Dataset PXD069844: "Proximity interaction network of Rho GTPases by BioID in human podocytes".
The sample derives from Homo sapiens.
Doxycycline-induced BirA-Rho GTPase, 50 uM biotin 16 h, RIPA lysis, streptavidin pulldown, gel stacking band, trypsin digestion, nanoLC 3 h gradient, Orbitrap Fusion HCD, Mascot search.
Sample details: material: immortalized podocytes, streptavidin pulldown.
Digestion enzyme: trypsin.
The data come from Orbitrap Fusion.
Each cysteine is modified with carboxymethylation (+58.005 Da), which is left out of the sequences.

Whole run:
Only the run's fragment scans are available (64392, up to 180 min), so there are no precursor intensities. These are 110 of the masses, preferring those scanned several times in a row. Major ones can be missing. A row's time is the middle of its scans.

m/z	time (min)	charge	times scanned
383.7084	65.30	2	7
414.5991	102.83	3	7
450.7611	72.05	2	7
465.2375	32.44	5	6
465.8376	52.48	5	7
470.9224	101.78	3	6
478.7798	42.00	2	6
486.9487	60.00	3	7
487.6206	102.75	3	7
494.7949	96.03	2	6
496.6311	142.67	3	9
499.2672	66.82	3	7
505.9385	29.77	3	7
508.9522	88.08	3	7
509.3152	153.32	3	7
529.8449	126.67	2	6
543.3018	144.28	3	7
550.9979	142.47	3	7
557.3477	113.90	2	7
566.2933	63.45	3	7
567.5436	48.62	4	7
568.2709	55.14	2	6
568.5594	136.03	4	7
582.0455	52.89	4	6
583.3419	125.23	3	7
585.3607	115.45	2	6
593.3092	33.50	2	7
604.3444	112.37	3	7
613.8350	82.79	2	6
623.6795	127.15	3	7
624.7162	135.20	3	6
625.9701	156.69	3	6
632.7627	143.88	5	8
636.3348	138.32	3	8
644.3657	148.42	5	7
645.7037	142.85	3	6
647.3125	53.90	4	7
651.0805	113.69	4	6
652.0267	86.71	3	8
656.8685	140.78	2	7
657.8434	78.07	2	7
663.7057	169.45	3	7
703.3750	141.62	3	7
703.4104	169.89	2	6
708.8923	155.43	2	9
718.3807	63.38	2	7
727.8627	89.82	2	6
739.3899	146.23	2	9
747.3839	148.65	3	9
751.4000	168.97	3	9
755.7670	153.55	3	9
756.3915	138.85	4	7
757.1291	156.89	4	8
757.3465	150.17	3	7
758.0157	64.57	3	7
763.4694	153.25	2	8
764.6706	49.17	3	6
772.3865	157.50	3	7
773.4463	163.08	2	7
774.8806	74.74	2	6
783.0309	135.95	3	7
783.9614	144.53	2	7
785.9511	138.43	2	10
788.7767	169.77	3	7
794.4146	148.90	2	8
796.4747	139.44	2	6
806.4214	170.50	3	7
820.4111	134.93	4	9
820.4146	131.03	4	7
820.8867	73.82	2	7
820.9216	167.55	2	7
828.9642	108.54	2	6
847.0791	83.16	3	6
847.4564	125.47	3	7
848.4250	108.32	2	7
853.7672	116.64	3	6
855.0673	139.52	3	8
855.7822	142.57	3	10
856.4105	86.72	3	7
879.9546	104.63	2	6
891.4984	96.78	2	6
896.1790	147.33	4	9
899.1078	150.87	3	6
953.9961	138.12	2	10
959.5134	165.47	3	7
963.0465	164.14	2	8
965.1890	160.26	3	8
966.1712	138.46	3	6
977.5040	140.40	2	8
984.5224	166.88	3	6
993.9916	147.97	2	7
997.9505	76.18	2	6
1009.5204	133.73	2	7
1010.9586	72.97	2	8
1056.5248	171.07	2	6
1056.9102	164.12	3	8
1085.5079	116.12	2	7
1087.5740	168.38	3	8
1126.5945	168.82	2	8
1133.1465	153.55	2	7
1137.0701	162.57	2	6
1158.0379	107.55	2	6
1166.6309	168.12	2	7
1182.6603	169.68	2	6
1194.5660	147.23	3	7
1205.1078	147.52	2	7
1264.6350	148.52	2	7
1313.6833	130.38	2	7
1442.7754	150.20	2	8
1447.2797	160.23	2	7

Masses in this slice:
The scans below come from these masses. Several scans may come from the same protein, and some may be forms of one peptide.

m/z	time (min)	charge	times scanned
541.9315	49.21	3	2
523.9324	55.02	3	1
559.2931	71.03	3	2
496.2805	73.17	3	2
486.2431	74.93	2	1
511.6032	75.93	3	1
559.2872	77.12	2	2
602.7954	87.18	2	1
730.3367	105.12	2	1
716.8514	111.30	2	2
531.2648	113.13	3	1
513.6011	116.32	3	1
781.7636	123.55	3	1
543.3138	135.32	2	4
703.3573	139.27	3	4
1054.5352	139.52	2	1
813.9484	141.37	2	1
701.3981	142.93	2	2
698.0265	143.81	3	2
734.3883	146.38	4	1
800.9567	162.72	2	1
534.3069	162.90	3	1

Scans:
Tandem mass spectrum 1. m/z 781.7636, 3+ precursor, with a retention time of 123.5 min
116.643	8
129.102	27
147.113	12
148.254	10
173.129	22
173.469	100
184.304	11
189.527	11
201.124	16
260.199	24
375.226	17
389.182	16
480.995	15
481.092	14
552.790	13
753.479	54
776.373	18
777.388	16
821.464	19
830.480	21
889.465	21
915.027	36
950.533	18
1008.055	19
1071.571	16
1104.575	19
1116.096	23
Peak assignments:
147.11	y1
260.20	y2
375.23	y3
776.37	y7
889.47	y8
1104.58	y10
552.79	y10++
915.03	y17++
950.53	y18++
201.12	b2
129.10	y1-H2O
821.46	y15-NH3++
173.13	a2
Best match: LSENAGIQSLLLSKISQDADLK
ID confidence: 0.90
Close rivals: n/a

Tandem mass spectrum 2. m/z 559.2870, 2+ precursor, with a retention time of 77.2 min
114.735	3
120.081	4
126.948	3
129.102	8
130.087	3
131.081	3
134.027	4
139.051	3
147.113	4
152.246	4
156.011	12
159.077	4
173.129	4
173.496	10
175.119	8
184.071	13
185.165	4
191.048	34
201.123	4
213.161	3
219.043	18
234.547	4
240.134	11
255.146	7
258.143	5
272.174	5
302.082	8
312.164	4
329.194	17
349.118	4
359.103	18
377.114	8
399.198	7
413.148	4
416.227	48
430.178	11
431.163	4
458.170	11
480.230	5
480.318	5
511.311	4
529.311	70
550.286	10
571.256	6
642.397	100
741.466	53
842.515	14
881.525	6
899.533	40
Peak assignments:
175.12	y1
272.17	y2
329.19	y3
416.23	y4
529.31	y5
642.40	y6
741.47	y7
842.52	y8
899.53	y9
219.04	b2
377.11	b4
255.15	y2-NH3
312.16	y3-NH3
399.20	y4-NH3
881.53	y9-H2O
359.10	b4-H2O
458.17	b5-H2O
571.26	b6-H2O
191.05	a2
349.12	a4
550.29	precursor-H2O++
131.08	int. GT-CO
159.08	int. GT
173.13	int. TV-CO
185.17	int. VL-CO
201.12	int. TV
213.16	int. VL
Best match: GCGTVLLSGPR
ID confidence: 0.99
Close rivals: n/a

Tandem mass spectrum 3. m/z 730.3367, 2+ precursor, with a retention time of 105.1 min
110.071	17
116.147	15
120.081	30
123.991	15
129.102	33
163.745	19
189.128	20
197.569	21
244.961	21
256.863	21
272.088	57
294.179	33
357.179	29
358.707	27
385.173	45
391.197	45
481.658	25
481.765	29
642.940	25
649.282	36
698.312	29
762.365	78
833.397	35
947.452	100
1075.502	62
Peak assignments:
391.20	y3
649.28	y5
762.37	y6
833.40	y7
947.45	y8
1075.50	y9
272.09	b2
385.17	b3
698.31	b6
357.18	a3
Best match: [Formyl]-QDLQNALEESER
ID confidence: 0.90
Close rivals: n/a

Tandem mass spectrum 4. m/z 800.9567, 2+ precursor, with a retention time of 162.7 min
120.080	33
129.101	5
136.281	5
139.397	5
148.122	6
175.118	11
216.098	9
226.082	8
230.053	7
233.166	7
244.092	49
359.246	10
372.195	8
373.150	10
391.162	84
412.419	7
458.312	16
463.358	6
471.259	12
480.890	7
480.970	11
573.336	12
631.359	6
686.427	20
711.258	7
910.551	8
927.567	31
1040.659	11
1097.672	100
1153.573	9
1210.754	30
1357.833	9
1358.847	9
Peak assignments:
175.12	y1
359.25	y3
458.31	y4
573.34	y5
686.43	y6
927.57	y8
1040.66	y9
1097.67	y10
1210.75	y11
1357.83	y12
244.09	b2
391.16	b3
910.55	y8-NH3
226.08	b2-H2O
373.15	b3-H2O
216.10	a2
120.08	Imm-F
1358.85	y12 isotope
Best match: NEFIGLQLLDVLAR
ID confidence: 0.99
Close rivals: n/a

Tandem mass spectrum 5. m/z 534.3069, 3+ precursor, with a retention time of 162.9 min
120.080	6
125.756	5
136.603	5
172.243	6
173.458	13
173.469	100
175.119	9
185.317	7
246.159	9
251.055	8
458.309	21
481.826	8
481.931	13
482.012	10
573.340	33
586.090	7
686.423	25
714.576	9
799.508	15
The same neutral mass as scan 4, in a different charge state and at about the same time. Recurring here: that scan's y1, y4, y5 and y6.
Peak assignments:
175.12	y1
246.16	y2
458.31	y4
573.34	y5
686.42	y6
799.51	y7
120.08	Imm-F
Best match: NEFIGLQLLDVLAR
ID confidence: 0.90
Close rivals: n/a

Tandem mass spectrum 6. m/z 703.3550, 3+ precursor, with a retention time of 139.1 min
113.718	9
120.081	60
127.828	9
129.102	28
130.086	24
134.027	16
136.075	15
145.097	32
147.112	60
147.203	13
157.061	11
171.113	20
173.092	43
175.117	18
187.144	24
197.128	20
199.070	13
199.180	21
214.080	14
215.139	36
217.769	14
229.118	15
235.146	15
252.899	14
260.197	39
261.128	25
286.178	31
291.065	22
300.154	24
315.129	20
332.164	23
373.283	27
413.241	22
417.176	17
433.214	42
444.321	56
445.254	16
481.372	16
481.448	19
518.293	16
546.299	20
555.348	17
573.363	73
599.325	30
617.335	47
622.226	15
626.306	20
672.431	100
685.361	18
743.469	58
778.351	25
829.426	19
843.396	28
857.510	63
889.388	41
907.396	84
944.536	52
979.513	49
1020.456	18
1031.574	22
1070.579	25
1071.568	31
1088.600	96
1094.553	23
Peak assignments:
147.11	y1
260.20	y2
373.28	y3
187.14	y3++
444.32	y4
573.36	y5
672.43	y6
743.47	y7
857.51	y8
944.54	y9
1031.57	y10
1088.60	y11
173.09	b2
286.18	b3
433.21	b4
546.30	b5
617.34	b6
778.35	b7
907.40	b8
129.10	y1-H2O
130.09	y1-NH3
555.35	y5-H2O
1070.58	y11-H2O
1071.57	y11-NH3
829.43	y16-H2O++
599.33	b6-H2O
843.40	b8-CH4SO
889.39	b8-H2O
145.10	a2
171.11	int. IG
229.12	int. VE
261.13	int. LM[Oxidation]
291.07	int. CE
300.15	int. EIG
332.16	int. ALM[Oxidation]
413.24	int. VEAL
Best match: TALM[Oxidation]LACEIGSSNAVEALIK
ID confidence: 0.90
Close rivals: n/a

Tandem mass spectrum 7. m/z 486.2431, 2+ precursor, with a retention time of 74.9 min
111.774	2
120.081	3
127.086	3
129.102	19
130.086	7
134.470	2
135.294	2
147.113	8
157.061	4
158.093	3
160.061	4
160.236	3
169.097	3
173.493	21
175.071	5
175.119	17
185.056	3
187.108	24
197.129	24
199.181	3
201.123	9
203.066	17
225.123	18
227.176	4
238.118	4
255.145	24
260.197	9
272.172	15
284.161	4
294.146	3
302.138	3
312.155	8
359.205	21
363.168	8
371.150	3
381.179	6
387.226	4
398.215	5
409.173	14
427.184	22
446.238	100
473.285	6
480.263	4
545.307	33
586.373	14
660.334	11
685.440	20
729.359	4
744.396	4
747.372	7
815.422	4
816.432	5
Peak assignments:
175.12	y1
272.17	y2
359.21	y3
446.24	y4
545.31	y5
660.33	y6
747.37	y7
225.12	b2
312.16	b3
427.18	b4
158.09	y1-NH3
255.15	y2-NH3
729.36	y7-H2O
294.15	b3-H2O
409.17	b4-H2O
197.13	a2
284.16	a3
157.06	int. SS-H2O
169.10	int. VS-H2O
175.07	int. SS
185.06	int. SD-H2O
187.11	int. VS
201.12	int. LS
203.07	int. SD
302.14	int. SDV
Best match: [Gln->pyro-Glu]-QLSDVSSPR
ID confidence: 0.99
Close rivals: n/a

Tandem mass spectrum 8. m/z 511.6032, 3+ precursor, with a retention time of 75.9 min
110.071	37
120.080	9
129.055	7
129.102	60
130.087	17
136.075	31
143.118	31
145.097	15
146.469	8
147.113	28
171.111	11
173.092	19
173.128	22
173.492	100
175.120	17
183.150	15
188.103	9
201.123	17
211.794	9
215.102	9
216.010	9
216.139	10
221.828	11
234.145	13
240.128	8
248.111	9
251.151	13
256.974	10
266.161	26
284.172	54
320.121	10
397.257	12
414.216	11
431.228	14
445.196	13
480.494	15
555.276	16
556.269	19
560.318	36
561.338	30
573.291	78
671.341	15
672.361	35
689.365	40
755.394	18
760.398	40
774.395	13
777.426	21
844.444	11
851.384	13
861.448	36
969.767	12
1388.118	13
Peak assignments:
147.11	y1
284.17	y2
397.26	y3
560.32	y4
689.37	y5
760.40	y6
861.45	y7
431.23	y7++
573.29	b5
672.36	b6
844.44	b8
129.10	y1-H2O
130.09	y1-NH3
266.16	y2-H2O
555.28	b5-H2O
556.27	b5-NH3
755.39	b7-H2O
414.22	b8-NH3++
145.10	int. TA-CO
173.09	int. TA
173.13	int. SL-CO
201.12	int. SL
215.10	int. DV
251.15	int. IH
445.20	int. SLED
110.07	Imm-H
136.08	Imm-Y
Best match: KSLEDVTAEYIHK
ID confidence: 0.99
Close rivals: n/a

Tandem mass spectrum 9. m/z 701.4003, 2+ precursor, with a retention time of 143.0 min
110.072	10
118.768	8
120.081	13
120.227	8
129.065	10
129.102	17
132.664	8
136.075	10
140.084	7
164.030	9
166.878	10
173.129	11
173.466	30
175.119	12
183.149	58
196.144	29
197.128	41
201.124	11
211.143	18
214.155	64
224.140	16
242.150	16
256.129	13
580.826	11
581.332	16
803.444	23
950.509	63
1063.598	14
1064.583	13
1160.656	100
Peak assignments:
175.12	y1
803.44	y6
950.51	y7
1063.60	y8
1160.66	y9
580.83	y9++
242.15	b2
224.14	b2-H2O
214.16	a2
183.15	int. LP-CO
211.14	int. LP
120.08	Imm-F
581.33	y9++ isotope
Best match: QLPIFCQLILR
ID confidence: 0.99
Close rivals: n/a

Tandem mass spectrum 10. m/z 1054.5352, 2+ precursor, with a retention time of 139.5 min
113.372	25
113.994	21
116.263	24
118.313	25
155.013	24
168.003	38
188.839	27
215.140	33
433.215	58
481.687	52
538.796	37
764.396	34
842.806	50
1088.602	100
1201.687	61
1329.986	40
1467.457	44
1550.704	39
Peak assignments:
1088.60	y11
1201.69	y12
433.22	b4
Best match: TALM[Oxidation]LACEIGSSNAVEALIK
ID confidence: 0.60
Close rivals: n/a

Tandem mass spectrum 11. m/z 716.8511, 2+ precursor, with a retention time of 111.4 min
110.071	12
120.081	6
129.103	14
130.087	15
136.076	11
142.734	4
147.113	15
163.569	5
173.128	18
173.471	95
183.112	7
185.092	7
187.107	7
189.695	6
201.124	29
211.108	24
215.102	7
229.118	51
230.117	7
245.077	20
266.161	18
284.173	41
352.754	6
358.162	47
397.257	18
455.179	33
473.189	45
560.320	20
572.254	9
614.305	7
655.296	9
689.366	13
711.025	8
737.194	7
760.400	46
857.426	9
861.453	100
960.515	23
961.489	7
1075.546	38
Against scan 8, this peptide measures about 100.10 Da lighter. Recurring here: scan 8's y1, y2, y3, y4, y5, y6 and y7. Moved by the same mass: scan 8's b5 to 473.19 (b4 here), b6 to 572.25 (b5 here).
Peak assignments:
147.11	y1
284.17	y2
397.26	y3
560.32	y4
689.37	y5
760.40	y6
861.45	y7
960.52	y8
1075.55	y9
229.12	b2
358.16	b3
473.19	b4
572.25	b5
129.10	y1-H2O
130.09	y1-NH3
266.16	y2-H2O
211.11	b2-H2O
455.18	b4-H2O
655.30	b6-H2O
201.12	a2
187.11	int. DV-CO
215.10	int. DV
245.08	int. ED
110.07	Imm-H
136.08	Imm-Y
Best match: [Formyl]-SLEDVTAEYIHK
ID confidence: 0.90
Close rivals: n/a

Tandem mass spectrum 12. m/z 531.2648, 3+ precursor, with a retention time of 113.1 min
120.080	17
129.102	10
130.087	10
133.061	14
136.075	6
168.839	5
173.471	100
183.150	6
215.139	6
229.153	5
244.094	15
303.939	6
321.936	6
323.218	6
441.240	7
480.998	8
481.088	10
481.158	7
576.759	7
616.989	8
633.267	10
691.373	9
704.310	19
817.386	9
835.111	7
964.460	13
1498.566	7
Peak assignments:
633.27	y5
704.31	y6
817.39	y7
964.46	y8
244.09	b2
129.10	y1-H2O
130.09	y1-NH3
120.08	Imm-F
Best match: DQLASIFLACTSHK
ID confidence: 0.90
Close rivals: n/a

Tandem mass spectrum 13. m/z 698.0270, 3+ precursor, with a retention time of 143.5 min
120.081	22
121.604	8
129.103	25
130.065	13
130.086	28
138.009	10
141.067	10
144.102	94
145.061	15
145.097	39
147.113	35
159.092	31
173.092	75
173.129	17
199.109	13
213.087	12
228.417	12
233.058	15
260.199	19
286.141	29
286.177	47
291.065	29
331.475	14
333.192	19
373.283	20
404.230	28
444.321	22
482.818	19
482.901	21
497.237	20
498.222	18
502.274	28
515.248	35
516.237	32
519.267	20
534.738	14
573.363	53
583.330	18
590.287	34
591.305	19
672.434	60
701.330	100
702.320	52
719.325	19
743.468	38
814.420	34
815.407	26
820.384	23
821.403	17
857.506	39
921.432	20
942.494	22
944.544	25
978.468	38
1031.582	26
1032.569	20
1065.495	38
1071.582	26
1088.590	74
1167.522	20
Relative to scan 6, the neutral mass is about 15.98 Da lighter. Recurring here: scan 6's y4, y5, y6, y7, y8, y9, y10 and y11.
Peak assignments:
147.11	y1
260.20	y2
373.28	y3
444.32	y4
573.36	y5
672.43	y6
743.47	y7
857.51	y8
944.54	y9
1031.58	y10
1088.59	y11
173.09	b2
286.18	b3
129.10	y1-H2O
130.09	y1-NH3
1071.58	y11-NH3
583.33	b6-H2O
145.10	a2
Best match: TALMLACEIGSSNAVEALIK
ID confidence: 0.99
Close rivals: n/a

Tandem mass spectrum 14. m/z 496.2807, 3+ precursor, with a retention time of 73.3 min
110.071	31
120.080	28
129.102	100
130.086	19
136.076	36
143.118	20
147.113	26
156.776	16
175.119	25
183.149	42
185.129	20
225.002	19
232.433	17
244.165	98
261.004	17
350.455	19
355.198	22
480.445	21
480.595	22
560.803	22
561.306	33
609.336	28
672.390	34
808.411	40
Peak assignments: no assignments
Best match: none found

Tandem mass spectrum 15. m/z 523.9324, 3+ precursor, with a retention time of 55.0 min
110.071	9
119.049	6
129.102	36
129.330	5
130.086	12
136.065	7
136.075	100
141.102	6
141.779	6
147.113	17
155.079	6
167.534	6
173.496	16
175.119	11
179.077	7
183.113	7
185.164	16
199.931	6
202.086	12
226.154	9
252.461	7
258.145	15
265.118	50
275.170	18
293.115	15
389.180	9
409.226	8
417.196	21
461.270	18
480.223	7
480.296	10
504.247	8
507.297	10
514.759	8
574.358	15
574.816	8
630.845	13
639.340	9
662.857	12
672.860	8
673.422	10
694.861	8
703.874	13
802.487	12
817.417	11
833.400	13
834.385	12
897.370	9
Peak assignments:
147.11	y1
275.17	y2
461.27	y4
574.36	y5
673.42	y6
574.82	y10++
639.34	y11++
703.87	y12++
293.12	b2
897.37	b7
129.10	y1-H2O
130.09	y1-NH3
258.15	y2-NH3
694.86	y12-H2O++
265.12	a2
504.25	int. M[Oxidation]KEV
136.08	Imm-Y
Best match: YEEAM[Oxidation]KEVLSVQK
ID confidence: 0.99
Close rivals: n/a

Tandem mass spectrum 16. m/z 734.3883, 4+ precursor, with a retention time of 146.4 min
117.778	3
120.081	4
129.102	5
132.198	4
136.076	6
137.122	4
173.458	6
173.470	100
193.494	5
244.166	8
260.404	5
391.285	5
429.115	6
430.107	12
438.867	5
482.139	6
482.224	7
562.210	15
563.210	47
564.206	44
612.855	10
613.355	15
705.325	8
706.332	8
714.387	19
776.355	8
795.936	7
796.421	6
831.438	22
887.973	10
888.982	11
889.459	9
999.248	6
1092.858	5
Peak assignments:
244.17	y2
705.33	y6
776.36	y7
889.46	y8
714.39	b14++
831.44	b16++
887.97	b17++
129.10	y1-H2O
136.08	Imm-Y
Best match: KSGEKPLLGGSLMEYAILSAIAAM[Oxidation]NEPK
ID confidence: 0.90
Close rivals: n/a

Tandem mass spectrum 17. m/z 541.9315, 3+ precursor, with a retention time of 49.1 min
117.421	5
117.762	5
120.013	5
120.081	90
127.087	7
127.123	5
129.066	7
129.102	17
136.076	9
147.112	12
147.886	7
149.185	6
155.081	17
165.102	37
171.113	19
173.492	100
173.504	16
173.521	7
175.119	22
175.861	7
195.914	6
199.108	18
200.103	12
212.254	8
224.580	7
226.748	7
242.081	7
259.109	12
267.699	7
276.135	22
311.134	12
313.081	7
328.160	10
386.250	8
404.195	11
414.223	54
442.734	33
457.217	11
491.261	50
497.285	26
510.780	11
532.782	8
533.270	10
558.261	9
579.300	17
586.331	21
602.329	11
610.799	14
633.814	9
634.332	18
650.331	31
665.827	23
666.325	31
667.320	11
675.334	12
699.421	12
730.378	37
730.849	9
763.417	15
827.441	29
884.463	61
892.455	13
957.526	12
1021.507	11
Peak assignments:
175.12	y1
579.30	y4
650.33	y5
763.42	y6
892.46	y7
1021.51	y8
610.80	y10++
276.14	b2
404.20	b3
386.25	y3-CH4SO
586.33	y5-CH4SO
699.42	y6-CH4SO
665.83	y11-H2O++
666.33	y11-NH3++
259.11	b2-NH3
457.22	b4-H2O
328.16	int. QQA
120.08	Imm-F
Best match: FQQAQEELAEM[Oxidation]KR
ID confidence: 0.99
Close rivals: n/a

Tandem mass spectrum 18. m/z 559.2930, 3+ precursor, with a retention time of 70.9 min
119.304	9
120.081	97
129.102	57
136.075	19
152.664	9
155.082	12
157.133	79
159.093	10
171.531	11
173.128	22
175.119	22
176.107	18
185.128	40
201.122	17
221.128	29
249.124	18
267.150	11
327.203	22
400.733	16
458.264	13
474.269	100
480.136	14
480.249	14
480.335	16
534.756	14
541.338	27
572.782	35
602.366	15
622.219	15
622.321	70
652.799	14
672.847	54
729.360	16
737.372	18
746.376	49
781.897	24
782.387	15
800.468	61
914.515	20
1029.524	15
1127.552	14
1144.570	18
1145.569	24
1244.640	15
Peak assignments:
175.12	y1
474.27	y4
602.37	y5
800.47	y7
400.73	y7++
914.52	y8
1029.52	y9
1144.57	y10
572.78	y10++
622.32	y11++
672.85	y12++
746.38	y13++
781.90	y14++
185.13	b2
1127.55	y10-NH3
737.37	y13-H2O++
157.13	a2
173.13	int. TV-CO
201.12	int. TV
221.13	int. FT-CO
249.12	int. FT
327.20	int. PTK
120.08	Imm-F
1145.57	y10 isotope
Best match: LAFTVDDNPTKPTTR
ID confidence: 0.99
Close rivals: n/a

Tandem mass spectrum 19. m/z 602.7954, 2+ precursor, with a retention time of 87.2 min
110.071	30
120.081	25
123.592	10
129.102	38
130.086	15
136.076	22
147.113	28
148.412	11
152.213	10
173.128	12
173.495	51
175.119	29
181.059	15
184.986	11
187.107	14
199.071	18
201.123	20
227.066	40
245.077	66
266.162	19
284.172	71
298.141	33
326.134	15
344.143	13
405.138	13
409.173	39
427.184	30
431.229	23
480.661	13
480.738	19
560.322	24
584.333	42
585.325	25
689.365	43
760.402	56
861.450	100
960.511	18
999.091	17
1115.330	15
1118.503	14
Against scan 8, the neutral mass is about 328.21 Da lighter. The peaks in common include scan 8's y1, y2, y4, y5, y6, y7 and y7++. Moved by the same mass: scan 8's b5 to 245.08 (b2 here), b6 to 344.14 (b3 here).
Peak assignments:
147.11	y1
284.17	y2
560.32	y4
689.37	y5
760.40	y6
861.45	y7
431.23	y7++
960.51	y8
245.08	b2
344.14	b3
129.10	y1-H2O
130.09	y1-NH3
266.16	y2-H2O
227.07	b2-H2O
326.13	b3-H2O
427.18	b4-H2O
173.13	int. VT-CO
201.12	int. VT
110.07	Imm-H
136.08	Imm-Y
Best match: EDVTAEYIHK
ID confidence: 0.99
Close rivals: n/a

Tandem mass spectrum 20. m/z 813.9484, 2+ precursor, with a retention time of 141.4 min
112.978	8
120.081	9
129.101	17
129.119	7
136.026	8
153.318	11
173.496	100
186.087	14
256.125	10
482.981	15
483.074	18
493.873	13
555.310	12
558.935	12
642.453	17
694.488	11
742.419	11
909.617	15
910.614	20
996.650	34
Peak assignments:
642.45	y6
909.62	y9
996.65	y10
186.09	b2
129.10	y1-H2O
Best match: NAGNCLSPAVIVGLLK
ID confidence: 0.90
Close rivals: n/a

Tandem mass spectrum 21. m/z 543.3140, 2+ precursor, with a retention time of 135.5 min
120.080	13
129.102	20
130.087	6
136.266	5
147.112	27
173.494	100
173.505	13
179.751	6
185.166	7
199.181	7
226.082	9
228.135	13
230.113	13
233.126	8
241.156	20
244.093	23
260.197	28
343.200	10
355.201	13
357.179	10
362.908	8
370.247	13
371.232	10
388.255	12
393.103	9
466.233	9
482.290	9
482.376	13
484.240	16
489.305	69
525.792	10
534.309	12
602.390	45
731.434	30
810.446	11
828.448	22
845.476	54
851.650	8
Peak assignments:
147.11	y1
260.20	y2
388.26	y3
489.31	y4
602.39	y5
731.43	y6
845.48	y7
241.16	b2
355.20	b3
484.24	b4
129.10	y1-H2O
130.09	y1-NH3
370.25	y3-H2O
371.23	y3-NH3
828.45	y7-NH3
466.23	b4-H2O
534.31	precursor-H2O++
226.08	int. NE-H2O
228.14	int. LN
230.11	int. TQ
244.09	int. NE
343.20	int. LTQ
357.18	int. LNE
Best match: [Formyl]-VLNELTQLK
ID confidence: 0.90
Close rivals: n/a

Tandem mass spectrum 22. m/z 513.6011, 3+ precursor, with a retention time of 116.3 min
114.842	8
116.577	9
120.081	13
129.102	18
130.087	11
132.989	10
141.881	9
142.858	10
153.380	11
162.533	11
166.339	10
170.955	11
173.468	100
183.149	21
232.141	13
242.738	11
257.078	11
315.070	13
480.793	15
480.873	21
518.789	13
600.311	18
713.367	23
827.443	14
Peak assignments: no assignments
Best match: not identified

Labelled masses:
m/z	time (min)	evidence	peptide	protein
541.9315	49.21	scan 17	FQQAQEELAEM[Oxidation]KR	RAI14
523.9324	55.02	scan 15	YEEAM[Oxidation]KEVLSVQK	RAI14
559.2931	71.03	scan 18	LAFTVDDNPTKPTTR	WWOX
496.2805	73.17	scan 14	no label	-
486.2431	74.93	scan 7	[Gln->pyro-Glu]-QLSDVSSPR	RAI14
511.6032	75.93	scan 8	KSLEDVTAEYIHK	RAI14
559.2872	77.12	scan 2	GCGTVLLSGPR	RPL18
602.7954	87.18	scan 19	EDVTAEYIHK	RAI14
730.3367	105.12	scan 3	[Formyl]-QDLQNALEESER	RAI14
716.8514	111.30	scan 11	[Formyl]-SLEDVTAEYIHK	RAI14
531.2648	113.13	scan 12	DQLASIFLACTSHK	DDX52
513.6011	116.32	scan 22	no label	-
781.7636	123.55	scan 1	LSENAGIQSLLLSKISQDADLK	RAI14
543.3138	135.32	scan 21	[Formyl]-VLNELTQLK	RAI14
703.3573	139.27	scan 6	TALM[Oxidation]LACEIGSSNAVEALIK	RAI14
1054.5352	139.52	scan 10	TALM[Oxidation]LACEIGSSNAVEALIK (uncertain)	RAI14, if the peptide is right
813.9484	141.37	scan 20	NAGNCLSPAVIVGLLK	PHGDH
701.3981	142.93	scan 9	QLPIFCQLILR	INF2
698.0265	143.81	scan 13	TALMLACEIGSSNAVEALIK	RAI14
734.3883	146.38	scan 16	KSGEKPLLGGSLMEYAILSAIAAM[Oxidation]NEPK	HP1BP3
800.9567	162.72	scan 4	NEFIGLQLLDVLAR	INF2
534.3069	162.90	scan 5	NEFIGLQLLDVLAR	INF2

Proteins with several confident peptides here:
- Scans 1, 3, 6, 7, 8, 11, 13, 15, 17, 19 and 21: 10 peptides of Ankycorbin (RAI14, Q9P0K7). These scans cover residues 187-206, 227-248, 284-292, 492-504, 537-548, 666-678, 709-717 and 856-868 of its 980 residues. Scan 10 may belong here too.
- Scans 4, 5 and 9: 2 peptides of Inverted formin-2 (INF2, Q27J81). These scans cover residues 219-232 and 753-763 of its 1249 residues.